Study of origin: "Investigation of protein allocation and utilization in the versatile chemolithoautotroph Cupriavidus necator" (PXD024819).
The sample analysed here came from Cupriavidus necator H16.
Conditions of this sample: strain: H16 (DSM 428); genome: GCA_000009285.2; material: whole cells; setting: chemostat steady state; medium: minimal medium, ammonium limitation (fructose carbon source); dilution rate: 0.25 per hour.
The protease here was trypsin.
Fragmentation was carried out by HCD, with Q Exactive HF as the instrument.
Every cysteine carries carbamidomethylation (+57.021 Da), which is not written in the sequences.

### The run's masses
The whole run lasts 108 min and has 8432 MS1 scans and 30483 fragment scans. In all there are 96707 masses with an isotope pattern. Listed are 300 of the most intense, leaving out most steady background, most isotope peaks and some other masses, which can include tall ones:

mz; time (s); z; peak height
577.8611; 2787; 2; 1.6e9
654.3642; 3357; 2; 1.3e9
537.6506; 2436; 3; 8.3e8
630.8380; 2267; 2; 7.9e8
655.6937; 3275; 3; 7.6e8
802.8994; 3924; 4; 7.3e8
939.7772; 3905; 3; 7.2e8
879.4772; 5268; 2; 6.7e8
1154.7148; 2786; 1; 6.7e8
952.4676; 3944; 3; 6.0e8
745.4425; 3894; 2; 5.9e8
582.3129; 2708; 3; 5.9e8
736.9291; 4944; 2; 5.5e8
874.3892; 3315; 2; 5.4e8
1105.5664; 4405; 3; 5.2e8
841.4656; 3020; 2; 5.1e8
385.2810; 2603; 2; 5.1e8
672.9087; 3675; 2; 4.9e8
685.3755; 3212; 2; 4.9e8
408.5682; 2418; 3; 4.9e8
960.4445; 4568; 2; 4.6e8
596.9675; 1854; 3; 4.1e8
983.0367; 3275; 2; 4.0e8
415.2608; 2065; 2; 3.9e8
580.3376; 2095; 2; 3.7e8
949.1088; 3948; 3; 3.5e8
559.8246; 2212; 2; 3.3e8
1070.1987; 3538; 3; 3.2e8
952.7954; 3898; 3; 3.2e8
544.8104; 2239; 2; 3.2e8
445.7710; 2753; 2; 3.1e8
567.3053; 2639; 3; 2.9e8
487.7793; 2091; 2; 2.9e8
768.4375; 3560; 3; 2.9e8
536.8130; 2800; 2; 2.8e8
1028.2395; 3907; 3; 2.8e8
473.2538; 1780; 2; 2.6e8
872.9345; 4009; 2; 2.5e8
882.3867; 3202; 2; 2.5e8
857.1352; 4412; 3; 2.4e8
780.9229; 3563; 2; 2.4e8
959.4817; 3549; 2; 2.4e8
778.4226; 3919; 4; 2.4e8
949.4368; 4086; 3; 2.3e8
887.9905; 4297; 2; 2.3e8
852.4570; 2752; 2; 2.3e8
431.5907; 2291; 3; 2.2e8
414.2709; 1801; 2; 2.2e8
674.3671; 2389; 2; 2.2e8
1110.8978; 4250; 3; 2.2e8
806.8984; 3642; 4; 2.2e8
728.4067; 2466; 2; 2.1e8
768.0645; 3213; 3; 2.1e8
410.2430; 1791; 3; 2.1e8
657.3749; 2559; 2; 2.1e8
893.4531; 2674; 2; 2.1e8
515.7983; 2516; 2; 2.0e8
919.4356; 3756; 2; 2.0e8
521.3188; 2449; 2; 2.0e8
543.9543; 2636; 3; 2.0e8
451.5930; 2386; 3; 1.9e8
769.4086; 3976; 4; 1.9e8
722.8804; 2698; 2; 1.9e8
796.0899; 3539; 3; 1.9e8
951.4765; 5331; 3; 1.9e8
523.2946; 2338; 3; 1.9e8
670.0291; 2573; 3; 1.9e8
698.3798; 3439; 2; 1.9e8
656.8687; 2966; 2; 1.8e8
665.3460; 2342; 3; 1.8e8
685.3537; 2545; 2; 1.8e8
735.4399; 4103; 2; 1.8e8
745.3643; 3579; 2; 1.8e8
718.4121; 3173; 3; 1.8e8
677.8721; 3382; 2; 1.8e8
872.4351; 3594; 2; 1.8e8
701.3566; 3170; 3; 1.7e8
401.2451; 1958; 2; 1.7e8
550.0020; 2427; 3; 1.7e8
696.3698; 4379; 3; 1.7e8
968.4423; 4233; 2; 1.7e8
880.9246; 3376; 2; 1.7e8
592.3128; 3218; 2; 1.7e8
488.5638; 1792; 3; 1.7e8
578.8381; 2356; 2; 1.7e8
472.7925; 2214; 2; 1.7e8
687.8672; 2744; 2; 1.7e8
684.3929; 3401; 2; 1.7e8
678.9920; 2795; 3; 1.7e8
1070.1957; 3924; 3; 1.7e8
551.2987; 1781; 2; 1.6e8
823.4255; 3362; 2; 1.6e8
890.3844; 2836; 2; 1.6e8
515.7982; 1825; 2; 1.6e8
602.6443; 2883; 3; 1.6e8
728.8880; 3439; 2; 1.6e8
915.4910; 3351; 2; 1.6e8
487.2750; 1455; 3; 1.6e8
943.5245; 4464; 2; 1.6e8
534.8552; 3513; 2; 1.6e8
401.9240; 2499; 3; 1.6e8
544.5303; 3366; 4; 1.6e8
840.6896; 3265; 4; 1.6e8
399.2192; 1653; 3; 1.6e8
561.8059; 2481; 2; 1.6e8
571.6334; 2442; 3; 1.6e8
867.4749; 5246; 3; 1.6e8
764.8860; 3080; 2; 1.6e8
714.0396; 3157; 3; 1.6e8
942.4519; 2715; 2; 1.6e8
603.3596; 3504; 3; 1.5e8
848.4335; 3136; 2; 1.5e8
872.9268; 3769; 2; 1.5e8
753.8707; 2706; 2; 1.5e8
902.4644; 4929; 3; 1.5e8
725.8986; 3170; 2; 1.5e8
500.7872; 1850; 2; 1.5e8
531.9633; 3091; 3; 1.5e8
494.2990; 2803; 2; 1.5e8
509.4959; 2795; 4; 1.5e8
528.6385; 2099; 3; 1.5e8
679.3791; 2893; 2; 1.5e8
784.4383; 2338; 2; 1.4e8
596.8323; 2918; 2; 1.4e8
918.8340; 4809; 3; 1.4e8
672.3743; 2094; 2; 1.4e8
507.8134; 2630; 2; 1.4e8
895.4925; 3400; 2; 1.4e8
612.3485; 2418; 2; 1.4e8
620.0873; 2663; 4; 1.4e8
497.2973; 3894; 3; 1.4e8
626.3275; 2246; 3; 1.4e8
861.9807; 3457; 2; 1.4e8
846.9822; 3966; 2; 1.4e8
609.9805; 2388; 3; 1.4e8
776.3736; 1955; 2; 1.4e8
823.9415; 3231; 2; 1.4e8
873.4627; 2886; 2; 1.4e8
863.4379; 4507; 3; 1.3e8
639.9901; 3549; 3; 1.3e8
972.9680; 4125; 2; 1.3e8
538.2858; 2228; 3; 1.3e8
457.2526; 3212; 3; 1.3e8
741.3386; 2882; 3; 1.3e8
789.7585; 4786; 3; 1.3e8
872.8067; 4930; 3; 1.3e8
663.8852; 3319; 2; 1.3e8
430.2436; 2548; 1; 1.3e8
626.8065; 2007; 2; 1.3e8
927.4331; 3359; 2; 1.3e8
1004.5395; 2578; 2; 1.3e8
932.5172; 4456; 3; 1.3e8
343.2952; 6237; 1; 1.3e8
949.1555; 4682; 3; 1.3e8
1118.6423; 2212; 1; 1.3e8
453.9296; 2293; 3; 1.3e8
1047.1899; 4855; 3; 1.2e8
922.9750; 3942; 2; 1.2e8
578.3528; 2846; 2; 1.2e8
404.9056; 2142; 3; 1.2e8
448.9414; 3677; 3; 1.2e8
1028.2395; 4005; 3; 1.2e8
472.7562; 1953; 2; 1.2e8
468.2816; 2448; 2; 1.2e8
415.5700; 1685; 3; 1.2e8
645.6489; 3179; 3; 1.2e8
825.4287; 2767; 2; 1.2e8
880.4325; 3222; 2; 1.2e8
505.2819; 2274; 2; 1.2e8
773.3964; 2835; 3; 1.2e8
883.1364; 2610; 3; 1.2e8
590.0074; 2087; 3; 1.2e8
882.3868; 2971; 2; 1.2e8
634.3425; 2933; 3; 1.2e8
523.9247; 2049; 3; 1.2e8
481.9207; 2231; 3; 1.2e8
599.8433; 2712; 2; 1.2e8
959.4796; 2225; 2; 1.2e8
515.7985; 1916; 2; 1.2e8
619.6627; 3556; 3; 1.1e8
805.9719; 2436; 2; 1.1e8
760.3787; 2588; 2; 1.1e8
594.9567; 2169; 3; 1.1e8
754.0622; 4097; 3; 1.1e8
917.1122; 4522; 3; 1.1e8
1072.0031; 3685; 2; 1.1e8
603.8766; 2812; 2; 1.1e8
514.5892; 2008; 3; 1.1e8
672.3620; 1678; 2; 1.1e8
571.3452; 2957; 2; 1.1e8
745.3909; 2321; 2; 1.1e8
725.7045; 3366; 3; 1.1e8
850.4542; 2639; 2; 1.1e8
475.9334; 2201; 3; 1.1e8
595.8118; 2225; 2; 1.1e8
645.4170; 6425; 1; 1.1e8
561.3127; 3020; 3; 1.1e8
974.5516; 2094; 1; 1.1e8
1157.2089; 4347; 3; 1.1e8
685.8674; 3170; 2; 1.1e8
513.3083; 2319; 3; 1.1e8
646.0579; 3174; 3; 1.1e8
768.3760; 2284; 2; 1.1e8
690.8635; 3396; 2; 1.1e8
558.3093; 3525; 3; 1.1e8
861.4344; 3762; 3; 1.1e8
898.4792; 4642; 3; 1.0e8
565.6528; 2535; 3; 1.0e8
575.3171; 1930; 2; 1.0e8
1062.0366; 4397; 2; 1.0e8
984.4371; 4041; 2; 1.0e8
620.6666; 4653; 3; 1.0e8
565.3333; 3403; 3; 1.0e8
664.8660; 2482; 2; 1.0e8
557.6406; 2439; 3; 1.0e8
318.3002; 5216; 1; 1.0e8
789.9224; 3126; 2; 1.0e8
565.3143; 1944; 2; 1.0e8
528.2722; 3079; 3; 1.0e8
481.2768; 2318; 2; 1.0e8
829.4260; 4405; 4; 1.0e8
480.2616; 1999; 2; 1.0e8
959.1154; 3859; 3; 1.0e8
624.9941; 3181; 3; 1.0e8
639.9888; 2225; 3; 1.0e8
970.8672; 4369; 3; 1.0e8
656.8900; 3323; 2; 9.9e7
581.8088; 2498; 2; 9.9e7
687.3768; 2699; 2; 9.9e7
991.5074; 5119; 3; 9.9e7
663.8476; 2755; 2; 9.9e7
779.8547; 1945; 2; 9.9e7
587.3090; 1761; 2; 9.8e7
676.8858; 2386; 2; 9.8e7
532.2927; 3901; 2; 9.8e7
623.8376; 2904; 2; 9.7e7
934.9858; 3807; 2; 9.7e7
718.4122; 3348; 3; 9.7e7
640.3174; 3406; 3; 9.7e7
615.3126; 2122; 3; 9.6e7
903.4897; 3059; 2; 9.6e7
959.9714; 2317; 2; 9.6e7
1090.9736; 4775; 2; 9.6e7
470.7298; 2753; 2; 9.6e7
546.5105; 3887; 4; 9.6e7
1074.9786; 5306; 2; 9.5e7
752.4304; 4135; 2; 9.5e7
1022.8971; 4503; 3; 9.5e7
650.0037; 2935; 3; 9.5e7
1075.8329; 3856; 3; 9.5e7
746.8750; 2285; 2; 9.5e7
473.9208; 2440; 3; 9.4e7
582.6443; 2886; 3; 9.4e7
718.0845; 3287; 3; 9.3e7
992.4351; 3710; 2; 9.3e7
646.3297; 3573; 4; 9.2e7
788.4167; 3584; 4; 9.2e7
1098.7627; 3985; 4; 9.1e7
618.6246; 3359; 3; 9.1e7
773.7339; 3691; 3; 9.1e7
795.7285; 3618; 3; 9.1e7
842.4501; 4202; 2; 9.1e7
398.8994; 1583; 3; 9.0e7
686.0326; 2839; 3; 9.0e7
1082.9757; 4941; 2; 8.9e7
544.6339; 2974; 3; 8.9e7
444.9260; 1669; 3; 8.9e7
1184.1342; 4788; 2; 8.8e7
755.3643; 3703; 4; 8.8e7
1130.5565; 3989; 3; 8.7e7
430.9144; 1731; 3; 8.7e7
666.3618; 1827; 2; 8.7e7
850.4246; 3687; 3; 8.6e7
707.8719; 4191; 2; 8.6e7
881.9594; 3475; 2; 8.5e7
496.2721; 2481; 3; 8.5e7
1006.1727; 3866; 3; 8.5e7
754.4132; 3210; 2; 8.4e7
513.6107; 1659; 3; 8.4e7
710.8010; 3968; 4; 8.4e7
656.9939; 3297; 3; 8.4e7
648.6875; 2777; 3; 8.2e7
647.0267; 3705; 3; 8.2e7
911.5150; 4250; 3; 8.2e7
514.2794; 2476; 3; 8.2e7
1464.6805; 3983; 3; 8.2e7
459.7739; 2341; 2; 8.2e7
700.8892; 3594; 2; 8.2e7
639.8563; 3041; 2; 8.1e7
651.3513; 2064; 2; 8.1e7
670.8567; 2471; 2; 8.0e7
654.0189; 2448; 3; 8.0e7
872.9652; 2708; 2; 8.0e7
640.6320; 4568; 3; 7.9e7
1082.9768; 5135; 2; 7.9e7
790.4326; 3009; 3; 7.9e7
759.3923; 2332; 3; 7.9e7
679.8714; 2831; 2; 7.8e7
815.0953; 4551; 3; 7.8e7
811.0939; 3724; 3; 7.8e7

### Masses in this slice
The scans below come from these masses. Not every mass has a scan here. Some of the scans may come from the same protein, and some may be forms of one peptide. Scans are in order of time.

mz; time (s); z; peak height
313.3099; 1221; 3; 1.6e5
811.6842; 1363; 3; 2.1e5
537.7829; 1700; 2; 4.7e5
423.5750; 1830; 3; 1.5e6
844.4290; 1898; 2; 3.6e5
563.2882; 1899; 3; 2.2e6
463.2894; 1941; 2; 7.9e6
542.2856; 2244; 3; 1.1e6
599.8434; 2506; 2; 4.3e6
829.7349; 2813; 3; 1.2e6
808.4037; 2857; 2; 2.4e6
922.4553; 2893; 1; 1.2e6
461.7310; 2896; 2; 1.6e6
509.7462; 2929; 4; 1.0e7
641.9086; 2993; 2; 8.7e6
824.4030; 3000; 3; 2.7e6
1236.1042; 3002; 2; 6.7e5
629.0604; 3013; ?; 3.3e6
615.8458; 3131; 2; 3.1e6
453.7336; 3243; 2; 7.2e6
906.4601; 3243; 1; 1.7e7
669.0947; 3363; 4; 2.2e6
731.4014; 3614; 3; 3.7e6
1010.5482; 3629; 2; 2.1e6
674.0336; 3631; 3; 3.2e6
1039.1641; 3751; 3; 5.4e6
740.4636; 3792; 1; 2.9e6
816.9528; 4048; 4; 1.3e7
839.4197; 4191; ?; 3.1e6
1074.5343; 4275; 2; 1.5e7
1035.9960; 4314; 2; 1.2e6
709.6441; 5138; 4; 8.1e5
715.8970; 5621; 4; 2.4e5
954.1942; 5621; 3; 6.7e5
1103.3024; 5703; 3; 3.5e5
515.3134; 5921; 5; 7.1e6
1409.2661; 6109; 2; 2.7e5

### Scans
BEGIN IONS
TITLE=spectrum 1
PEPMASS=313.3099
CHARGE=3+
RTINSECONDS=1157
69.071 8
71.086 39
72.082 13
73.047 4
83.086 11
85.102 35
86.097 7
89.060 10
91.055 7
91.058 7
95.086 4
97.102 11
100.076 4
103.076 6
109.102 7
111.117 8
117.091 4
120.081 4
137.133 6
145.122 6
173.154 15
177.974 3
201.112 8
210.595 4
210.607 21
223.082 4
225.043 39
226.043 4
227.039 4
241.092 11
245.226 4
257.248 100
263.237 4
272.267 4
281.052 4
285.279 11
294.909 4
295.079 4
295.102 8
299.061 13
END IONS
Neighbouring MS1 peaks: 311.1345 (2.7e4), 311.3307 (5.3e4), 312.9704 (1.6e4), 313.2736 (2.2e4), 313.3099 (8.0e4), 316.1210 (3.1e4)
Explained peaks: nothing assigned
Potential peptides: unassigned

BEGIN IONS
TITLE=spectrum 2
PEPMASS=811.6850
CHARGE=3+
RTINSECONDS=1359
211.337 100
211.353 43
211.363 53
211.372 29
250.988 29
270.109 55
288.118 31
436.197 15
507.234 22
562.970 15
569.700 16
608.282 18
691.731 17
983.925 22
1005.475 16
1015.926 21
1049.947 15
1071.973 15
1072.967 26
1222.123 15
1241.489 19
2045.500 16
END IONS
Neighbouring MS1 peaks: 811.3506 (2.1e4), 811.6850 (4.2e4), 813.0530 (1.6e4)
Explained peaks: nothing assigned
Potential peptides: unknown

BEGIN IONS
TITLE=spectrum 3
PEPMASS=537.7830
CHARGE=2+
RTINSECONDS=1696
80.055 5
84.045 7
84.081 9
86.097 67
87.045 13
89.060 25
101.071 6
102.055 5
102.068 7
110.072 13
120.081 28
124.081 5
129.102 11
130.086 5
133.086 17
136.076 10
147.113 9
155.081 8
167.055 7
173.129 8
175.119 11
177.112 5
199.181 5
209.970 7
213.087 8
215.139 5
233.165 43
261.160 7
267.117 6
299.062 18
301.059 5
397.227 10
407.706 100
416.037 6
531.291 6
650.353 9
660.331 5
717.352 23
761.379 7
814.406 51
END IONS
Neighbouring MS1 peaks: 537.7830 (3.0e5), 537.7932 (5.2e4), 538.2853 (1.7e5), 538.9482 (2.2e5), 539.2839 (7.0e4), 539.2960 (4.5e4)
Explained peaks: E-H2O immonium = 84.05 | L/I immonium = 86.10 | Q immonium = 101.07 | E immonium = 102.06 | F immonium = 120.08 | internal-PG = 155.08 | y1 = 175.12 | a2 = 233.17 | b2 = 261.16 | b4-H2O = 397.23 | y7++ = 407.71 | y4 = 531.29 | y5 = 660.33 | y6 = 717.35 | y7 = 814.41
Potential peptides: {"FIPGEQVER": "near certain, 99%"}
Source protein: DNA-directed RNA polymerase subunit beta' (rpoC, Q0K607)

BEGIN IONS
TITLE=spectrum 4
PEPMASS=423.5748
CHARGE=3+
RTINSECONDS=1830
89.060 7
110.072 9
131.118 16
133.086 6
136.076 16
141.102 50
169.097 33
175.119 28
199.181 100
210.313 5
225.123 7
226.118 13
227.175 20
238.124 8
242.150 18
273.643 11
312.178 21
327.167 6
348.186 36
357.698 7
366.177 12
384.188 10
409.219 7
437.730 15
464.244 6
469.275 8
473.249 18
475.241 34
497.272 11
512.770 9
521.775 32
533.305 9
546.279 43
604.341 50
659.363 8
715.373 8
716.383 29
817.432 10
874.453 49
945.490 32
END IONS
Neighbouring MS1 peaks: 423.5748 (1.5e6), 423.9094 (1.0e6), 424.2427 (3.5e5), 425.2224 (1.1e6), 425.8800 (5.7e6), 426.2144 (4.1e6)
Explained peaks: H immonium = 110.07 | Y immonium = 136.08 | internal-PA-CO = 141.10 | internal-PA = 169.10 | y1 = 175.12 | a2 = 199.18 | internal-PAG = 226.12 | b2 = 227.18 | y3++ = 238.12 | internal-GLA = 242.15 | y4++ = 273.64 | y2 = 312.18 | internal-PAGT = 327.17 | y10+++ = 348.19 | internal-PAGTG = 384.19 | y7++ = 409.22 | y8++ = 437.73 | y9-H2O++ = 464.24 | y9++ = 473.25 | y3 = 475.24 | internal-PAGTGL = 497.27 | y10-H2O++ = 512.77 | y10++ = 521.78 | y4 = 546.28 | y5 = 659.36 | y6 = 716.38 | y7 = 817.43 | y8 = 874.45 | y9 = 945.49
Potential peptides: {"LIPAGTGLAYHR": "near certain, 99%"}
Source protein: DNA-directed RNA polymerase subunit beta' (rpoC, Q0K607)

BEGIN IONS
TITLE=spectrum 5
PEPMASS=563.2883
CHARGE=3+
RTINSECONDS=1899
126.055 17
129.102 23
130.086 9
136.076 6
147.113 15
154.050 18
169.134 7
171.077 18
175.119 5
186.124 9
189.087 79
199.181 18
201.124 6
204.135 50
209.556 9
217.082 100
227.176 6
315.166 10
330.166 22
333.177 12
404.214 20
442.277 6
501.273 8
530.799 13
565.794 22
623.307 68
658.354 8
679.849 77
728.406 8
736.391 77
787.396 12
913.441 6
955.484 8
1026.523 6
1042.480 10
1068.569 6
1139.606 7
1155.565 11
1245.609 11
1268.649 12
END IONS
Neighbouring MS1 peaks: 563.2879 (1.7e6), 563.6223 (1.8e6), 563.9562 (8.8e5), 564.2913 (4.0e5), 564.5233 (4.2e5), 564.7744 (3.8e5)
Explained peaks: y1-H2O = 129.10 | y1-NH3 = 130.09 | y1 = 147.11 | y2-H2O = 186.12 | a2 = 189.09 | internal-LL-CO = 199.18 | y2 = 204.14 | b2 = 217.08 | internal-LL = 227.18 | y3-H2O = 315.17 | b3 = 330.17 | y3 = 333.18 | y4 = 404.21 | y9++ = 501.27 | y10++ = 565.79 | y11++ = 623.31 | y12++ = 679.85 | y13++ = 736.39 | y11 = 1245.61
Potential peptides: {"SELLDENDRVIAEGK": "near certain, 99%"}
Source protein: DNA-directed RNA polymerase subunit beta' (rpoC, Q0K607)

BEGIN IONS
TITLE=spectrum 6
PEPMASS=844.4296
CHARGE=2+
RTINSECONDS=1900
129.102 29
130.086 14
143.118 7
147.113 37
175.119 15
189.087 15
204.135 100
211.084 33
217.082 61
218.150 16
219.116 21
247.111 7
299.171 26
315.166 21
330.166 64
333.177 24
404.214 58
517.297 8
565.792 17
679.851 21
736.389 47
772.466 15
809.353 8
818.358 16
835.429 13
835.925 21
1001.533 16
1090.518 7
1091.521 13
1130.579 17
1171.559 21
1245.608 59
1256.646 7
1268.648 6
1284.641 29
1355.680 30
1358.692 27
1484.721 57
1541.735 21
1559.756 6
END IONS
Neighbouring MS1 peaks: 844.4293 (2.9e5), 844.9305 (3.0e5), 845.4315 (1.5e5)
The same neutral mass as scan 5, in a different charge state and at about the same time. Shared peaks include scan 5's y1, y2, y3, y4, y10++, y11, y12++ and y13++.
Explained peaks: y1-H2O = 129.10 | y1-NH3 = 130.09 | y1 = 147.11 | a2 = 189.09 | y2 = 204.14 | b2 = 217.08 | y3-H2O = 315.17 | b3 = 330.17 | y3 = 333.18 | y4 = 404.21 | y5 = 517.30 | y10++ = 565.79 | y12++ = 679.85 | y13++ = 736.39 | y7 = 772.47 | parent-H2O++ = 835.43 | parent-H2O++ M+1 = 835.93 | y9 = 1001.53 | y10 = 1130.58 | b10 = 1171.56 | y11 = 1245.61 | a11 = 1256.65 | b11 = 1284.64 | b12 = 1355.68 | y12 = 1358.69 | b13 = 1484.72 | b14 = 1541.74
Potential peptides: {"SELLDENDRVIAEGK": "near certain, 99%"}
Source protein: DNA-directed RNA polymerase subunit beta' (rpoC, Q0K607)

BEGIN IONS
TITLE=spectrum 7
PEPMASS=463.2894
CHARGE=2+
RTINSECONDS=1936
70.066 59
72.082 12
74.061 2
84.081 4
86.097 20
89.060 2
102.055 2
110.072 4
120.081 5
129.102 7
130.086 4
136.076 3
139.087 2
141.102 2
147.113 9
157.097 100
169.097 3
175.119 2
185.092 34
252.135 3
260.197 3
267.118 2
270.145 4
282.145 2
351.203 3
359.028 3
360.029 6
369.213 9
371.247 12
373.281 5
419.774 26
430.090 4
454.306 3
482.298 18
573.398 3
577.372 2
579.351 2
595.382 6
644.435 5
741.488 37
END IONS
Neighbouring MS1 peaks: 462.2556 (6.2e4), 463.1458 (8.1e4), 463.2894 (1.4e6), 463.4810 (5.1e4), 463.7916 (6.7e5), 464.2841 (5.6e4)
Explained peaks: P immonium = 70.07 | V immonium = 72.08 | T immonium = 74.06 | K-NH3 immonium = 84.08 | L/I immonium = 86.10 | y1-H2O = 129.10 | y1-NH3 = 130.09 | internal-PA-CO = 141.10 | y1 = 147.11 | a2 = 157.10 | internal-PA = 169.10 | b2 = 185.09 | internal-PAT-H2O = 252.14 | y2 = 260.20 | internal-PAT = 270.15 | b3 = 282.15 | internal-PATV = 369.21 | y7++ = 371.25 | y3 = 373.28 | y8++ = 419.77 | internal-PATVL = 482.30 | y5 = 573.40 | internal-PPATVL = 579.35 | internal-PATVLI = 595.38 | y6 = 644.44 | y7 = 741.49
Potential peptides: {"SPPATVLIK": "near certain, 99%"}
Source protein: Large ribosomal subunit protein uL11 (rplK, Q0K602)

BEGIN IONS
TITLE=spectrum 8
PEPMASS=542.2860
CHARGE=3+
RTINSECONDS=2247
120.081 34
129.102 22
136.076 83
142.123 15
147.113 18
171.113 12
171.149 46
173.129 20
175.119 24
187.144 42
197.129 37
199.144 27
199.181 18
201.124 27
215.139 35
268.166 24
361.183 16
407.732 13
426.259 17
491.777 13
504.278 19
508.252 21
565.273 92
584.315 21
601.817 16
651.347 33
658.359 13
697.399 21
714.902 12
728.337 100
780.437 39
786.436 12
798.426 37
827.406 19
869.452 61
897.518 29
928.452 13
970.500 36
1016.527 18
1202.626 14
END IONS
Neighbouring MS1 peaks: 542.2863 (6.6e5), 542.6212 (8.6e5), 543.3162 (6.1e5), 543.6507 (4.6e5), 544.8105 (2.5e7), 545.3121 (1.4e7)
Explained peaks: F immonium = 120.08 | Y immonium = 136.08 | internal-GL = 171.11 | internal-TV-CO = 173.13 | y1 = 175.12 | internal-TV = 201.12 | y3 = 361.18 | y4 = 508.25 | y5 = 565.27 | b5 = 584.32 | b6 = 697.40 | y6 = 728.34 | b7-H2O = 780.44 | y7 = 827.41 | b8 = 897.52 | y8 = 928.45
Potential peptides: {"IREQGLTVYGFGER": "near certain, 99%"}
Source protein: NYN domain-containing protein (H16_A3546, Q0K5W6)
Likely also present: ITAFFTQQK/2 at m/z 542.30, with y1 = 147.11 | b2 = 215.14 | y4 = 504.28 | y5 = 651.35 | y7 = 869.45 | y8 = 970.50

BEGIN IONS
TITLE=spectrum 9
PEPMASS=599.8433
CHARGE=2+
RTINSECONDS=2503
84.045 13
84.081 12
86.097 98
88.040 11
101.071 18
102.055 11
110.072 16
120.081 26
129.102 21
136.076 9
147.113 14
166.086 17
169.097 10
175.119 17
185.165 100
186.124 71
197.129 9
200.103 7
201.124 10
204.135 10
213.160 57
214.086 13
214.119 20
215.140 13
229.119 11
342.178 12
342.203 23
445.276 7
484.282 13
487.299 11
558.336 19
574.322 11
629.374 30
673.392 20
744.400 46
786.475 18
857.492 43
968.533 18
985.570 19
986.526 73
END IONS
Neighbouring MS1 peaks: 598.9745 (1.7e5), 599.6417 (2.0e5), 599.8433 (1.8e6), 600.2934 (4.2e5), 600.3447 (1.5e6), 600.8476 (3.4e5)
Explained peaks: E-H2O immonium = 84.05 | L/I immonium = 86.10 | D immonium = 88.04 | Q immonium = 101.07 | E immonium = 102.06 | y1 = 175.12 | a2 = 185.17 | internal-AQ = 200.10 | internal-VE-CO = 201.12 | b2 = 213.16 | internal-VE = 229.12 | b3 = 342.20 | y4 = 487.30 | y5 = 558.34 | y6 = 629.37 | y7 = 744.40 | y8 = 857.49 | y9 = 986.53
Potential peptides: {"LVELDAAQLAR": "toss-up, 50%", "IVELDAAQLAR": "toss-up, 50%"}
Source protein: Lipoprotein (E6A55_10890, A0AAE5ZF06)
Likely also present: NVQALVENLAK/2 at m/z 599.84, with y1 = 147.11 | b2 = 214.12 | b3 = 342.18 | y4 = 445.28 | y5 = 574.32 | y6 = 673.39 | y7 = 786.48 | y9 = 985.57

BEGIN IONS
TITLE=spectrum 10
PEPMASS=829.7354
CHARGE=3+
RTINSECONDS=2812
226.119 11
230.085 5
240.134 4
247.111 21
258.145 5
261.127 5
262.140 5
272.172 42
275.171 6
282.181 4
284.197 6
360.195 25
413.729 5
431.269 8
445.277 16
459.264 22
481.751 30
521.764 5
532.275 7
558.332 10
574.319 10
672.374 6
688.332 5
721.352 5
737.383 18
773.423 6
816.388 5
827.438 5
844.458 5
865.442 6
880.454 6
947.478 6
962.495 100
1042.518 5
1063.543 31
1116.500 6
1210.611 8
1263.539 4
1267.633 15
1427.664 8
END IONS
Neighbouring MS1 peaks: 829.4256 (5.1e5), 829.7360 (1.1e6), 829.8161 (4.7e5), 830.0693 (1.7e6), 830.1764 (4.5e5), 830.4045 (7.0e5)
Explained peaks: internal-PQ = 226.12 | b2 = 247.11 | y2-NH3 = 258.15 | internal-M[Oxidation]L = 261.13 | y2 = 275.17 | b3 = 360.20 | a4 = 431.27 | y4 = 445.28 | b4 = 459.26 | y8++ = 481.75 | y9++ = 532.28 | b5 = 558.33 | y5 = 574.32 | b6 = 672.37 | internal-PQYEGL = 688.33 | y6 = 737.38 | b7 = 773.42 | b8-NH3 = 827.44 | b8 = 844.46 | y7 = 865.44 | y8 = 962.50 | b10-H2O = 1042.52 | y9 = 1063.54 | y10 = 1210.61 | y11 = 1267.63 | y12 = 1427.66
Potential peptides: {"VM[Oxidation]LVVNTASECGFTPQYEGLQK": "near certain, 99%"}
Source protein: Glutathione peroxidase (H16_A3102, Q0K744)

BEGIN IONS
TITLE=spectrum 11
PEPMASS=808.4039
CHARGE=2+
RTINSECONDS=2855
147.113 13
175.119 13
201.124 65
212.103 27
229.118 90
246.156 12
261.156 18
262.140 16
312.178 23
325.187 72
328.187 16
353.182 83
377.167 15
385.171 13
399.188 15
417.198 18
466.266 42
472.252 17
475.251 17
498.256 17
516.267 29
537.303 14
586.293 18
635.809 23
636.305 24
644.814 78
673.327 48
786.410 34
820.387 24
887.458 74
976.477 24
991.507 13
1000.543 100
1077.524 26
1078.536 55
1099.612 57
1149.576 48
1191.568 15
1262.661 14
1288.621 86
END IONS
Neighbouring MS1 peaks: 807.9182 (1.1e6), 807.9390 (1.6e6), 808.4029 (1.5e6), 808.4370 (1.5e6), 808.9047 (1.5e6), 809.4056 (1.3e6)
Explained peaks: y1 = 147.11 | a2 = 201.12 | b2 = 229.12 | y2 = 262.14 | b3 = 328.19 | y3 = 377.17 | y12-H2O++ = 635.81 | y12-NH3++ = 636.31 | y12++ = 644.81 | y7 = 820.39 | y9 = 976.48 | y10 = 1077.52 | y11 = 1191.57 | y12 = 1288.62
Potential peptides: {"DIVPNTGVCALVDDK": "near certain, 99%"}
Source protein: Nitrite reductase small subunit NirD (nasE, Q0K354)
Likely also present: VDSTLVLTISNPEAR/2 at m/z 807.94, with y1 = 175.12 | y2 = 246.16 | y4 = 472.25 | b5 = 516.27 | y5 = 586.29 | y6 = 673.33 | y7 = 786.41 | y8 = 887.46 | y9 = 1000.54 | y10 = 1099.61

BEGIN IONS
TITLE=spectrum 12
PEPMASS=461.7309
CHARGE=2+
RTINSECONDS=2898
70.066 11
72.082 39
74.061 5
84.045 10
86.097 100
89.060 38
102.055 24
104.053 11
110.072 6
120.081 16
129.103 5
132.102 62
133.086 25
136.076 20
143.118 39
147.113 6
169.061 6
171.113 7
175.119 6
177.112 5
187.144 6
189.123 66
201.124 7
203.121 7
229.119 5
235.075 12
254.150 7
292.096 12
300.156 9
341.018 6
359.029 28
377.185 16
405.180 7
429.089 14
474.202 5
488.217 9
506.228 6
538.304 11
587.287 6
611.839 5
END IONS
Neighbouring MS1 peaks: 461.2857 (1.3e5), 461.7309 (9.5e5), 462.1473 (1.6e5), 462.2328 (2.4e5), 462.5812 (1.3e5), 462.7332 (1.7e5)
Explained peaks: V immonium = 72.08 | T immonium = 74.06 | E-H2O immonium = 84.05 | L/I immonium = 86.10 | E immonium = 102.06 | M immonium = 104.05 | y1 = 132.10 | y2-H2O = 171.11 | y2 = 189.12 | internal-TV = 201.12 | internal-VE = 229.12 | b2 = 235.08 | b3 = 292.10 | y3-H2O = 300.16 | a4 = 377.19 | b4 = 405.18 | b5-H2O = 488.22 | b5 = 506.23 | b6-H2O = 587.29
Potential peptides: {"SM[Oxidation]GITVEGL": "near certain, 99%"}
Source protein: Large ribosomal subunit protein uL11 (rplK, Q0K602)

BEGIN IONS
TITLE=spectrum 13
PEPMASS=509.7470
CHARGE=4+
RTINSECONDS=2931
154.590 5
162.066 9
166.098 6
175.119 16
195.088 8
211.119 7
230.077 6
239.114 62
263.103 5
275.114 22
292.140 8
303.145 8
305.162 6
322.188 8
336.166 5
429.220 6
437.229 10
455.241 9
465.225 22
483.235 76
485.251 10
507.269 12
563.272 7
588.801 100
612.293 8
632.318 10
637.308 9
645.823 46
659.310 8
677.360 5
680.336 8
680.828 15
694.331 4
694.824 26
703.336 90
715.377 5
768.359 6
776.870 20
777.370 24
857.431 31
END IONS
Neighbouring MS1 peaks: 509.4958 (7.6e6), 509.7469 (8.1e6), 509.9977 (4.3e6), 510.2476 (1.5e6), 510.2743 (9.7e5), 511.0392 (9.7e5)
Explained peaks: nothing assigned
Potential peptides: no reliable match

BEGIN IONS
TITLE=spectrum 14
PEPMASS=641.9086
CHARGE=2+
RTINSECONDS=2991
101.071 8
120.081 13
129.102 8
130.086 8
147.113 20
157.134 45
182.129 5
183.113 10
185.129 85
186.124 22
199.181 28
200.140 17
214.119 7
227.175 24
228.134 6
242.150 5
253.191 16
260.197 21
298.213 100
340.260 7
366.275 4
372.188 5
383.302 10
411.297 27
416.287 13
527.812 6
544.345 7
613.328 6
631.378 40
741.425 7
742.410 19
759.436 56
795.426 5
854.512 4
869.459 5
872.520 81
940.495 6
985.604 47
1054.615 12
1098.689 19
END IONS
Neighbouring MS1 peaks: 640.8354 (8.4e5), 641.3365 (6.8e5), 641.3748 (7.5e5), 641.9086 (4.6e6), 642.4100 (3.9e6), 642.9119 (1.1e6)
Explained peaks: Q immonium = 101.07 | y1-H2O = 129.10 | y1-NH3 = 130.09 | y1 = 147.11 | a2 = 157.13 | b2 = 185.13 | internal-LL-CO = 199.18 | internal-LL = 227.18 | internal-LQ = 242.15 | y2 = 260.20 | b3 = 298.21 | internal-LLL = 340.26 | internal-SQGV = 372.19 | a4 = 383.30 | b4 = 411.30 | y4 = 416.29 | y5 = 544.35 | y6 = 631.38 | y7-H2O = 741.43 | y7-NH3 = 742.41 | y7 = 759.44 | y8-H2O = 854.51 | y8 = 872.52 | y9 = 985.60 | y10 = 1098.69
Potential peptides: {"ALLLLQSQGVIK": "near certain, 99%"}
Source protein: Lipoprotein (E6A55_10890, A0AAE5ZF06)

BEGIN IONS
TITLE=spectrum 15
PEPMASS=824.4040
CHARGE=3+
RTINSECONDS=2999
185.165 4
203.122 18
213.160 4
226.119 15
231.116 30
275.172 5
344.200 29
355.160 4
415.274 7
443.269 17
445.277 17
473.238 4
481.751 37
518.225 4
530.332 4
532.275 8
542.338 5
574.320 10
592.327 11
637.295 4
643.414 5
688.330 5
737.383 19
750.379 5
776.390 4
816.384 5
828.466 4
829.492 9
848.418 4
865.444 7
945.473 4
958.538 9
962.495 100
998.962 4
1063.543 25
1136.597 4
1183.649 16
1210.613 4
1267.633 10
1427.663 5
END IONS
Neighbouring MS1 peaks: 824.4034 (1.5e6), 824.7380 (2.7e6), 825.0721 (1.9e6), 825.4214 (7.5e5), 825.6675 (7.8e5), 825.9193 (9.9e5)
Relative to scan 10, this peptide measures about 15.99 Da lighter. Shared peaks include scan 10's y7, y8, y8++, y9, y9++, y10, y11 and y12. Shifted by that mass: that scan's b2 to 231.12, b3 to 344.20, b4 to 443.27, b5 to 542.34, b8 to 828.47.
Explained peaks: internal-LV-CO = 185.17 | a2 = 203.12 | internal-LV = 213.16 | internal-PQ = 226.12 | b2 = 231.12 | y2 = 275.17 | b3 = 344.20 | a4 = 415.27 | b4 = 443.27 | y4 = 445.28 | y8-NH3++ = 473.24 | y8++ = 481.75 | internal-PQYE = 518.23 | y9++ = 532.28 | b5 = 542.34 | y5 = 574.32 | internal-PQYEGL = 688.33 | y6 = 737.38 | b8 = 828.47 | y7-NH3 = 848.42 | y7 = 865.44 | y8-NH3 = 945.47 | y8 = 962.50 | y9 = 1063.54 | y10 = 1210.61 | y11 = 1267.63 | y12 = 1427.66
Potential peptides: {"VMLVVNTASECGFTPQYEGLQK": "near certain, 99%"}
Source protein: Glutathione peroxidase (H16_A3102, Q0K744)

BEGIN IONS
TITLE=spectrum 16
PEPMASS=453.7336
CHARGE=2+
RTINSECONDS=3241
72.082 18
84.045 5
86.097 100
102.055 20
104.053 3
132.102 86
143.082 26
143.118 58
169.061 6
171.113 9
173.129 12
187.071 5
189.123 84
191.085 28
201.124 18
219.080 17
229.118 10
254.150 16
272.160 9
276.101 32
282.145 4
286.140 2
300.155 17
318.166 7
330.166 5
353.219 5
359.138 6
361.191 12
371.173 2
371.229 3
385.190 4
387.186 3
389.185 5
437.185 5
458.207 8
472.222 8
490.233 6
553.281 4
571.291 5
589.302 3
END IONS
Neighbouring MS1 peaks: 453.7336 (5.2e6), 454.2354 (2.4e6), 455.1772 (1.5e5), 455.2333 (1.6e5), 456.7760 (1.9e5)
Against scan 12, the neutral mass is about 15.99 Da lighter. Recurring here: that scan's y1 and y2. Moved by the same mass: that scan's b2 to 219.08, b3 to 276.10, b4 to 389.19, b5 to 490.23.
Explained peaks: V immonium = 72.08 | E-H2O immonium = 84.05 | L/I immonium = 86.10 | E immonium = 102.06 | M immonium = 104.05 | y1 = 132.10 | internal-EG-H2O = 169.06 | y2-H2O = 171.11 | internal-TV-CO = 173.13 | internal-EG = 187.07 | y2 = 189.12 | a2 = 191.09 | internal-TV = 201.12 | b2 = 219.08 | internal-VE = 229.12 | internal-GIT-H2O = 254.15 | internal-GIT = 272.16 | b3 = 276.10 | internal-VEG = 286.14 | y3-H2O = 300.16 | y3 = 318.17 | internal-TVE = 330.17 | a4 = 361.19 | b4-H2O = 371.17 | internal-GITV = 371.23 | internal-TVEG = 387.19 | b4 = 389.19 | b5-H2O = 472.22 | b5 = 490.23 | b6-H2O = 571.29 | b6 = 589.30
Potential peptides: {"SMGITVEGL": "near certain, 99%"}
Source protein: Large ribosomal subunit protein uL11 (rplK, Q0K602)

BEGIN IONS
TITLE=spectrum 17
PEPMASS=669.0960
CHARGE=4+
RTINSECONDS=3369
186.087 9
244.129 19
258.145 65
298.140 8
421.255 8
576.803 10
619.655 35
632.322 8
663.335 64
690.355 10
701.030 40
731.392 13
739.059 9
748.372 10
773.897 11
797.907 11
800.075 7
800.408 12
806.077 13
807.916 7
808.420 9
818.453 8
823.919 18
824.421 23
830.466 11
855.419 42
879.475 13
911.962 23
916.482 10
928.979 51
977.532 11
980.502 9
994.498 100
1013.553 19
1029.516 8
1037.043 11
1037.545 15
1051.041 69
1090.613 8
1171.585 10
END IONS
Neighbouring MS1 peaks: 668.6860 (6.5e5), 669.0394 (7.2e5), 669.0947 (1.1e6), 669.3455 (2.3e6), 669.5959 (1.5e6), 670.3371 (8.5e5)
Explained peaks: y3 = 258.15 | b16+++ = 619.66 | b17+++ = 663.34 | b6 = 690.36 | b18+++ = 701.03 | b21+++ = 806.08 | b14++ = 807.92 | b14++ M+1 = 808.42 | b7 = 818.45 | b16++ = 928.98 | b17++ = 994.50 | b18++ = 1051.04
Potential peptides: {"RYAPTTKPDELRADIEMLLSDPAA": "very likely, 90%"}
Source protein: Glutathione peroxidase (H16_A3102, Q0K744)

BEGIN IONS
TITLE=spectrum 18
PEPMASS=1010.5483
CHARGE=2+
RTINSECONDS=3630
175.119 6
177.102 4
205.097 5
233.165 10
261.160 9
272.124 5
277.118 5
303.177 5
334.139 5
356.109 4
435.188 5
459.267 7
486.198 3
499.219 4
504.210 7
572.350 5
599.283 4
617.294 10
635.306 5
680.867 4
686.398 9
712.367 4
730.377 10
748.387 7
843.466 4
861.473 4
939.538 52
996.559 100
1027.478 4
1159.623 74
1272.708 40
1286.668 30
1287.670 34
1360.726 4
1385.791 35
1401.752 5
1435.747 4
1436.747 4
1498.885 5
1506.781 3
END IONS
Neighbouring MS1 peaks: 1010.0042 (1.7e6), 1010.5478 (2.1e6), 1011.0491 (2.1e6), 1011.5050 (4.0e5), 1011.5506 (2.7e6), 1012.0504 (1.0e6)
Explained peaks: y1 = 175.12 | a2 = 177.10 | b2 = 205.10 | internal-FE = 277.12 | y2 = 303.18 | b3 = 334.14 | b4 = 435.19 | y4 = 459.27 | b5-H2O = 504.21 | y5 = 572.35 | b6-H2O = 617.29 | b6 = 635.31 | y6 = 686.40 | b7-H2O = 730.38 | b7 = 748.39 | b8-H2O = 843.47 | b8 = 861.47 | y9 = 939.54 | y10 = 996.56 | y11 = 1159.62 | y12 = 1272.71 | y13 = 1385.79 | y14 = 1498.89
Potential peptides: {"GFETSILLYGPGVNLGVQR": "near certain, 99%"}
Source protein: MSMEG_0572 family nitrogen starvation response protein (H16_A1957, Q0KAB3)

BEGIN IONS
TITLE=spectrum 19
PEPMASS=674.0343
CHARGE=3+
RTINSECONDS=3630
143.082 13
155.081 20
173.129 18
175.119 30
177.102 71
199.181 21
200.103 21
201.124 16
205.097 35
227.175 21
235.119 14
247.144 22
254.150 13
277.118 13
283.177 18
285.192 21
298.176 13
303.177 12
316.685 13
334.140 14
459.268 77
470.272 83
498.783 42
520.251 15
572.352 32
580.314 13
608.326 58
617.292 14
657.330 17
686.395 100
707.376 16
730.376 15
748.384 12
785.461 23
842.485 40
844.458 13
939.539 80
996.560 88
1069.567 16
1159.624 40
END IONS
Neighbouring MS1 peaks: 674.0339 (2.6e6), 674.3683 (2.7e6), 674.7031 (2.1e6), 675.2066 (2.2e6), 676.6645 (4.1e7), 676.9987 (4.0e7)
Same neutral mass as scan 18, at another charge and at about the same time. Recurring here: that scan's y1, y2, y4, y5, y6, y9, y10 and y11.
Explained peaks: internal-GP = 155.08 | internal-SI-CO = 173.13 | y1 = 175.12 | a2 = 177.10 | internal-IL-CO = 199.18 | internal-SI = 201.12 | b2 = 205.10 | internal-IL = 227.18 | internal-PGV = 254.15 | internal-FE = 277.12 | y2 = 303.18 | b3 = 334.14 | y4 = 459.27 | y9++ = 470.27 | y10++ = 498.78 | y5 = 572.35 | y11++ = 580.31 | b6-H2O = 617.29 | y6 = 686.40 | b7-H2O = 730.38 | b7 = 748.38 | y7 = 785.46 | y8 = 842.49 | y9 = 939.54 | y10 = 996.56 | y11 = 1159.62
Potential peptides: {"GFETSILLYGPGVNLGVQR": "near certain, 99%"}
Source protein: MSMEG_0572 family nitrogen starvation response protein (H16_A1957, Q0KAB3)

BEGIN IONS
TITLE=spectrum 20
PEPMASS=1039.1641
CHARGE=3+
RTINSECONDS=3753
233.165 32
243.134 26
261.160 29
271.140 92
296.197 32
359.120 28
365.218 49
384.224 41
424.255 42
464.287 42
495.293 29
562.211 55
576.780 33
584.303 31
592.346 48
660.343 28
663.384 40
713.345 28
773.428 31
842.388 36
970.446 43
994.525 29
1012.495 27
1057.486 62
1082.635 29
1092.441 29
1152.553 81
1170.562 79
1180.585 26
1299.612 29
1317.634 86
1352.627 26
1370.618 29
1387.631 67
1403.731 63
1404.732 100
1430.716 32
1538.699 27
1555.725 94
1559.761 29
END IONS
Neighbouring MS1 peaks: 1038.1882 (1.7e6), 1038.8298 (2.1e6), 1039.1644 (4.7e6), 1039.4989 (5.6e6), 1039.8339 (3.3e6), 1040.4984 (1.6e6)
Explained peaks: internal-LF-CO = 233.17 | internal-IE = 243.13 | internal-LF = 261.16 | b3 = 271.14 | internal-PVV = 296.20 | y4-NH3 = 359.12 | internal-PAPV = 365.22 | b4 = 384.22 | internal-PVVQ = 424.26 | internal-PAPVV = 464.29 | internal-PVVQA = 495.29 | y6 = 562.21 | b6 = 584.30 | internal-PAPVVQ = 592.35 | b7 = 713.35 | b8 = 842.39 | b9 = 970.45 | b10 = 1057.49 | y11 = 1092.44 | b11-H2O = 1152.55 | b11 = 1170.56 | b12-H2O = 1299.61 | b12 = 1317.63 | y14-NH3 = 1370.62 | y14 = 1387.63 | b13 = 1430.72 | y16-NH3 = 1538.70 | y16 = 1555.73 | b14 = 1559.76
Potential peptides: {"AQAIAEEEQSLFIEPAPVVQATTEGEGDNA at M+1": "very likely, 90%"}
Source protein: DNA-directed RNA polymerase subunit beta' (rpoC, Q0K607)

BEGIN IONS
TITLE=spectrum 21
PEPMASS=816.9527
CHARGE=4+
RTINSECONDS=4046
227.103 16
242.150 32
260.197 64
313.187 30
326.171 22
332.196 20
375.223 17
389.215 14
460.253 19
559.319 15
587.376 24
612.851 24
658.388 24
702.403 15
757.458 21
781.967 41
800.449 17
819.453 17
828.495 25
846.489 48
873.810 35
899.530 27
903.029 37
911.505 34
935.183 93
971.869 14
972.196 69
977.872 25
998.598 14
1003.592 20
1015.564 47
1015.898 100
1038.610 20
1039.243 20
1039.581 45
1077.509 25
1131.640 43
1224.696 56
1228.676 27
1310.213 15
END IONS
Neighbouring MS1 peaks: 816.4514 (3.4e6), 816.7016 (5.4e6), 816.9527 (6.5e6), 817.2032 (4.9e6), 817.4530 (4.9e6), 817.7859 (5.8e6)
Explained peaks: internal-LQ = 242.15 | y2 = 260.20 | internal-ALQ = 313.19 | internal-PLD = 326.17 | b3 = 332.20 | y3 = 375.22 | b4 = 460.25 | y5 = 587.38 | y6 = 702.40 | y14++ = 781.97 | y22+++ = 800.45 | y23+++ = 819.45 | y15++ = 846.49 | y24+++ = 873.81 | y16++ = 903.03 | y25+++ = 911.51 | y26+++ = 935.18 | y27+++ = 977.87 | y28+++ = 1015.56 | y28+++ M+1 = 1015.90 | y19++ = 1038.61 | y29+++ = 1039.24 | y29+++ M+1 = 1039.58 | y21++ = 1131.64 | y23++ = 1228.68 | y24++ = 1310.21
Potential peptides: {"FALQALYGHGEASLIEGIRPINPLDVLDLK at M+2": "near certain, 99%"}
Source protein: MSMEG_0572 family nitrogen starvation response protein (H16_A1957, Q0KAB3)

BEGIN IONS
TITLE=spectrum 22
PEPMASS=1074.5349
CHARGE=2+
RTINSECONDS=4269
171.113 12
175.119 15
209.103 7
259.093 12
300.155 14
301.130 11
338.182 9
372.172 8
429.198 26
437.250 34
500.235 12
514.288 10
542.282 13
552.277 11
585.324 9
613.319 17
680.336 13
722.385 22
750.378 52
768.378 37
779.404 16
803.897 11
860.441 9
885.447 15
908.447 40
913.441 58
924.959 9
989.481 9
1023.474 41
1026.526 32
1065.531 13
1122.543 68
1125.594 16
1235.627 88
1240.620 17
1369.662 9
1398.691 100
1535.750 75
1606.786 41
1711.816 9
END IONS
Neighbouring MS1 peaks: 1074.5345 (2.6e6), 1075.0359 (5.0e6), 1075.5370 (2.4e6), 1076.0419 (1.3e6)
Explained peaks: b2 = 171.11 | y1 = 175.12 | internal-AH = 209.10 | internal-EE = 259.09 | b3 = 300.16 | internal-HY = 301.13 | y2 = 338.18 | b4 = 429.20 | y3 = 437.25 | a5 = 514.29 | b5 = 542.28 | y4 = 552.28 | a6 = 585.32 | b6 = 613.32 | y5 = 680.34 | a7 = 722.39 | b7 = 750.38 | y12++ = 768.38 | y6 = 779.40 | y13++ = 803.90 | y14++ = 860.44 | a8 = 885.45 | y7 = 908.45 | b8 = 913.44 | y15++ = 924.96 | y16++ = 989.48 | y8 = 1023.47 | b9 = 1026.53 | parent-H2O++ = 1065.53 | y9 = 1122.54 | b10 = 1125.59 | y10 = 1235.63 | b11 = 1240.62 | b12 = 1369.66 | y11 = 1398.69 | y12 = 1535.75 | y13 = 1606.79 | b15 = 1711.82
Potential peptides: {"GIEELAHYIVDEVQDVYR": "near certain, 99%"}
Source protein: DNA-directed RNA polymerase subunit beta' (rpoC, Q0K607)

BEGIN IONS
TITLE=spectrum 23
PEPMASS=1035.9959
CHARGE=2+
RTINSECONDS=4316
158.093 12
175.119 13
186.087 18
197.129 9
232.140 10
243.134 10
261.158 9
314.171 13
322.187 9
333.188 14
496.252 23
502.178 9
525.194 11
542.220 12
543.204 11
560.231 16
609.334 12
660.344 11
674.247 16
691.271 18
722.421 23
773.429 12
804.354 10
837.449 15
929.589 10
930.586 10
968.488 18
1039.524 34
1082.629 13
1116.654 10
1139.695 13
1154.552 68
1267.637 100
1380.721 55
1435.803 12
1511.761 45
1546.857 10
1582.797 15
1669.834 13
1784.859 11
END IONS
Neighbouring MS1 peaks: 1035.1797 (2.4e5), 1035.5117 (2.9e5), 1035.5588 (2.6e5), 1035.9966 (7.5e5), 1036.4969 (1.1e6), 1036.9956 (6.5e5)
Explained peaks: a2 = 158.09 | y1 = 175.12 | b2 = 186.09 | y2 = 232.14 | y3 = 333.19 | y4 = 496.25 | b6-H2O = 542.22 | b6-NH3 = 543.20 | b6 = 560.23 | y5 = 609.33 | b7-NH3 = 674.25 | b7 = 691.27 | y6 = 722.42 | b8 = 804.35 | y7 = 837.45 | y8 = 968.49 | y9 = 1039.52 | y10 = 1154.55 | y11 = 1267.64 | y12 = 1380.72 | y13 = 1511.76 | y14 = 1582.80 | y15 = 1669.83 | y16 = 1784.86
Potential peptides: {"NATDSAMIIDAMDLLYTGR": "near certain, 99%"}
Source protein: NYN domain-containing protein (H16_A3546, Q0K5W6)

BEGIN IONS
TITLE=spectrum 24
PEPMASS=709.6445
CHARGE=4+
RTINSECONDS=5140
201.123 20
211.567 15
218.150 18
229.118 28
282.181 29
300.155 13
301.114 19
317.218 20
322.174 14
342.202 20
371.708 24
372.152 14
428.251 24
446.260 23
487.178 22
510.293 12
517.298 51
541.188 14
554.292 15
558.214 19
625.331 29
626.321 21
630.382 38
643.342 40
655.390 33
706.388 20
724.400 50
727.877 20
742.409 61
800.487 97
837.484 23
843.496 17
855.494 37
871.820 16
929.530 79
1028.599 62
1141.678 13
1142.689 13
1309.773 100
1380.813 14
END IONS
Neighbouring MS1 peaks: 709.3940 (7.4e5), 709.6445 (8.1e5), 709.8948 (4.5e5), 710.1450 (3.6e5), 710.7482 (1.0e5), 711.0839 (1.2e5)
Explained peaks: y2-NH3 = 201.12 | y2 = 218.15 | internal-ID = 229.12 | internal-PAI = 282.18 | internal-IDA = 300.16 | internal-ADN = 301.11 | y3 = 317.22 | internal-LID = 342.20 | internal-ADNA = 372.15 | y4-H2O = 428.25 | y4 = 446.26 | internal-PAIVE = 510.29 | y5 = 517.30 | b6-H2O = 554.29 | b7-H2O = 625.33 | b7-NH3 = 626.32 | y6 = 630.38 | b7 = 643.34 | y13++ = 655.39 | b8-H2O = 724.40 | b8 = 742.41 | y8 = 800.49 | b9-H2O = 837.48 | b9 = 855.49 | y9 = 929.53 | y10 = 1028.60 | y11 = 1141.68 | y11 M+1 = 1142.69 | y13 = 1309.77 | y14 = 1380.81
Potential peptides: {"QGTATLAVLIDADNAAPAIVEGLLAEVAK at M+1": "near certain, 99%"}
Source protein: NYN domain-containing protein (H16_A3546, Q0K5W6)

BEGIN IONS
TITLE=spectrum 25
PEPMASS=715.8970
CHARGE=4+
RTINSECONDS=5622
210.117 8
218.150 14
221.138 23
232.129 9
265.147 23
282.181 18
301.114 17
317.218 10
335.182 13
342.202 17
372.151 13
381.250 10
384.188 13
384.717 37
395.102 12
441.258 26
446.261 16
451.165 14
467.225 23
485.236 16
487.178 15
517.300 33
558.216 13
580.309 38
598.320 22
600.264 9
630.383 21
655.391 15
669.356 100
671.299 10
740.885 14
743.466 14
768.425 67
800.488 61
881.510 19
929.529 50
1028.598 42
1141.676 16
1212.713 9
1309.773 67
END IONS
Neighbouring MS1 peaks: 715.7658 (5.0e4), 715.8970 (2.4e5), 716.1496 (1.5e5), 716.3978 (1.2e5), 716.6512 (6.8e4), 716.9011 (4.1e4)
Explained peaks: y2 = 218.15 | internal-PAI = 282.18 | internal-ADN = 301.11 | y3 = 317.22 | internal-LID = 342.20 | internal-ADNA = 372.15 | internal-PAIV = 381.25 | b4 = 384.19 | y4 = 446.26 | b5-H2O = 467.23 | b5 = 485.24 | y5 = 517.30 | b6-H2O = 580.31 | b6 = 598.32 | y6 = 630.38 | y13++ = 655.39 | b7 = 669.36 | y7 = 743.47 | b8 = 768.43 | y8 = 800.49 | b9 = 881.51 | y9 = 929.53 | y10 = 1028.60 | y11 = 1141.68 | y12 = 1212.71 | y13 = 1309.77
Potential peptides: {"[Delta:H(2)C(2)]-QGTATLAVLIDADNAAPAIVEGLLAEVAK": "very likely, 90%"}
Source protein: NYN domain-containing protein (H16_A3546, Q0K5W6)

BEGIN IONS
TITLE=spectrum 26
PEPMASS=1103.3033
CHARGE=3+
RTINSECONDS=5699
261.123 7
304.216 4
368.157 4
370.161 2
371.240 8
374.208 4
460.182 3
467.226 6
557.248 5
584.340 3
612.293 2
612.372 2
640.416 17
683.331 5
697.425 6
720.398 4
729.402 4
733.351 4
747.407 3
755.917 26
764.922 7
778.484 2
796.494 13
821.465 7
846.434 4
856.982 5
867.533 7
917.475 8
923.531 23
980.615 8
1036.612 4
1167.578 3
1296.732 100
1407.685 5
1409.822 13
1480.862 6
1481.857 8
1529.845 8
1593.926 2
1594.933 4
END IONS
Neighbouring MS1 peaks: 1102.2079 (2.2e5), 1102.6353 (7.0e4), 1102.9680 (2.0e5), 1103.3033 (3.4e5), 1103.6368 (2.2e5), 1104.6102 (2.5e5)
Explained peaks: nothing assigned
Potential peptides: no reliable match

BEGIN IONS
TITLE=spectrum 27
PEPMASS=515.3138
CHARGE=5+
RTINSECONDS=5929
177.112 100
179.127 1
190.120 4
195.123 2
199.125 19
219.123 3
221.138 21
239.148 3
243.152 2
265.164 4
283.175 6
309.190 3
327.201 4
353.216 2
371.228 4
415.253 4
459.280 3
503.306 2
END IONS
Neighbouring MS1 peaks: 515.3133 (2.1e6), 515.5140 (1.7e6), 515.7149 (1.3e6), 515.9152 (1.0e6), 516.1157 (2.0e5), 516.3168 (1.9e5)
Explained peaks: nothing assigned
Potential peptides: no confident match

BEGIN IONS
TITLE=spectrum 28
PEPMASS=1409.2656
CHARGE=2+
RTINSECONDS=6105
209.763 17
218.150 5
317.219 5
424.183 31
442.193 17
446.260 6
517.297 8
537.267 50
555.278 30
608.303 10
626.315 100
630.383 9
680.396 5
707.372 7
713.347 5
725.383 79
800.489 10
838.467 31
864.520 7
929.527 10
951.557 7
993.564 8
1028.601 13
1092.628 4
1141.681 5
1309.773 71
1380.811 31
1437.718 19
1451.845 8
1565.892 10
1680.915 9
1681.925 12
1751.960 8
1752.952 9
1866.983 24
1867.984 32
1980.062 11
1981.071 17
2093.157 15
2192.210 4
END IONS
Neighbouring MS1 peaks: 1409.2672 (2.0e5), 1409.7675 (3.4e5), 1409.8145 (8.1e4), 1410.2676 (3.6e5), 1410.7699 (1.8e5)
Compared with scan 25, the neutral mass is about 43.04 Da lighter. Shared peaks include that scan's y4, y5, y6, y8, y9, y10, y11 and y13. Shifted by that mass: scan 25's b5 to 442.19, b6 to 555.28, b7 to 626.32, b8 to 725.38, b9 to 838.47.
Explained peaks: y2 = 218.15 | y3 = 317.22 | b5-H2O = 424.18 | b5 = 442.19 | y4 = 446.26 | y5 = 517.30 | b6-H2O = 537.27 | b6 = 555.28 | b7-H2O = 608.30 | b7 = 626.32 | y6 = 630.38 | b8-H2O = 707.37 | b8 = 725.38 | y8 = 800.49 | b9 = 838.47 | y9 = 929.53 | b10 = 951.56 | y10 = 1028.60 | y11 = 1141.68 | y13 = 1309.77 | y14 = 1380.81 | b15 = 1437.72 | y15 = 1451.85 | y16 = 1565.89 | y17 = 1680.92 | y17 M+1 = 1681.93 | y18 = 1751.96 | y18 M+1 = 1752.95 | y19 = 1866.98 | y19 M+1 = 1867.98 | y20 = 1980.06 | y20 M+1 = 1981.07 | y21 = 2093.16 | y22 = 2192.21
Potential peptides: {"[Gln->pyro-Glu]-QGTATLAVLIDADNAAPAIVEGLLAEVAK": "near certain, 99%"}
Source protein: NYN domain-containing protein (H16_A3546, Q0K5W6)

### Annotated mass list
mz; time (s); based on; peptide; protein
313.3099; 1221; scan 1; unknown; -
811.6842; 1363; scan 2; unknown; -
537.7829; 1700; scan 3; FIPGEQVER; rpoC
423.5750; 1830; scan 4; LIPAGTGLAYHR; rpoC
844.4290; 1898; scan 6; SELLDENDRVIAEGK; rpoC
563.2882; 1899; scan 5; SELLDENDRVIAEGK; rpoC
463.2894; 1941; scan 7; SPPATVLIK; rplK
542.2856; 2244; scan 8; IREQGLTVYGFGER; NYN domain-containing protein (Q0K5W6)
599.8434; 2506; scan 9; LVELDAAQLAR (I or L uncertain); Lipoprotein (A0AAE5ZF06)
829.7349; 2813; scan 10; VM[Oxidation]LVVNTASECGFTPQYEGLQK; Glutathione peroxidase (Q0K744)
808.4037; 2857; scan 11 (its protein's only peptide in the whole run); DIVPNTGVCALVDDK; nasE (rests on one peptide)
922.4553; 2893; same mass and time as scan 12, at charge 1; SM[Oxidation]GITVEGL; rplK
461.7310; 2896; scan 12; SM[Oxidation]GITVEGL; rplK
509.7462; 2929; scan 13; unknown; -
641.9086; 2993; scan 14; ALLLLQSQGVIK; Lipoprotein (A0AAE5ZF06)
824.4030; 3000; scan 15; VMLVVNTASECGFTPQYEGLQK; Glutathione peroxidase (Q0K744)
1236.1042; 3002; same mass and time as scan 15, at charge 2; VMLVVNTASECGFTPQYEGLQK; Glutathione peroxidase (Q0K744)
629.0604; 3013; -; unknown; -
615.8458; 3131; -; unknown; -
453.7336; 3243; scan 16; SMGITVEGL; rplK
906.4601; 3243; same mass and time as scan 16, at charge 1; SMGITVEGL; rplK
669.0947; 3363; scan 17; RYAPTTKPDELRADIEMLLSDPAA; Glutathione peroxidase (Q0K744)
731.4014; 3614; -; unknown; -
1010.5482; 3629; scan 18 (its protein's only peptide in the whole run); GFETSILLYGPGVNLGVQR; MSMEG_0572 family nitrogen starvation response protein (Q0KAB3) (rests on one peptide)
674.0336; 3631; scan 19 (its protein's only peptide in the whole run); GFETSILLYGPGVNLGVQR; MSMEG_0572 family nitrogen starvation response protein (Q0KAB3) (rests on one peptide)
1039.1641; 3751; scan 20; AQAIAEEEQSLFIEPAPVVQATTEGEGDNA at M+1; rpoC
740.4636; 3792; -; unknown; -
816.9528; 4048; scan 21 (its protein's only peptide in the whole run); FALQALYGHGEASLIEGIRPINPLDVLDLK at M+2; MSMEG_0572 family nitrogen starvation response protein (Q0KAB3) (rests on one peptide)
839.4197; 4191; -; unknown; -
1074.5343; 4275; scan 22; GIEELAHYIVDEVQDVYR; rpoC
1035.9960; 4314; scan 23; NATDSAMIIDAMDLLYTGR; NYN domain-containing protein (Q0K5W6)
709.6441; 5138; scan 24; QGTATLAVLIDADNAAPAIVEGLLAEVAK at M+1; NYN domain-containing protein (Q0K5W6)
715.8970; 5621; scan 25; [Delta:H(2)C(2)]-QGTATLAVLIDADNAAPAIVEGLLAEVAK; NYN domain-containing protein (Q0K5W6)
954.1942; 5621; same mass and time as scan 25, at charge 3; [Delta:H(2)C(2)]-QGTATLAVLIDADNAAPAIVEGLLAEVAK; NYN domain-containing protein (Q0K5W6)
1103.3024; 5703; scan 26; unknown; -
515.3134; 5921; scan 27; unknown; -
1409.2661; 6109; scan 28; [Gln->pyro-Glu]-QGTATLAVLIDADNAAPAIVEGLLAEVAK; NYN domain-containing protein (Q0K5W6)

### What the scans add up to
- Scans 3, 4, 5, 6, 20 and 22: 5 peptides of DNA-directed RNA polymerase subunit beta' (rpoC, Q0K607). These scans cover residues 1231-1248, 1280-1303, 1362-1373 and 1386-1415 of its 1415 residues.
- Scans 7, 12 and 16: 2 peptides of Large ribosomal subunit protein uL11 (rplK, Q0K602). These scans cover residues 73-81 and 135-143 of its 143 residues.
- Scans 8, 23, 24, 25 and 28: 3 peptides of NYN domain-containing protein (H16_A3546, Q0K5W6). These scans cover residues 7-35, 78-96 and 116-129 of its 417 residues.
- Scans 9 and 14: 2 peptides of Lipoprotein (E6A55_10890, A0AAE5ZF06). These scans cover residues 143-154 and 180-190 of its 270 residues.
- Scans 10, 15 and 17: 2 peptides of Glutathione peroxidase (H16_A3102, Q0K744). These scans cover residues 26-47 and 141-164 of its 164 residues.
- Scans 18, 19 and 21: 2 peptides of MSMEG_0572 family nitrogen starvation response protein (H16_A1957, Q0KAB3). These scans cover residues 62-80 and 115-144 of its 160 residues.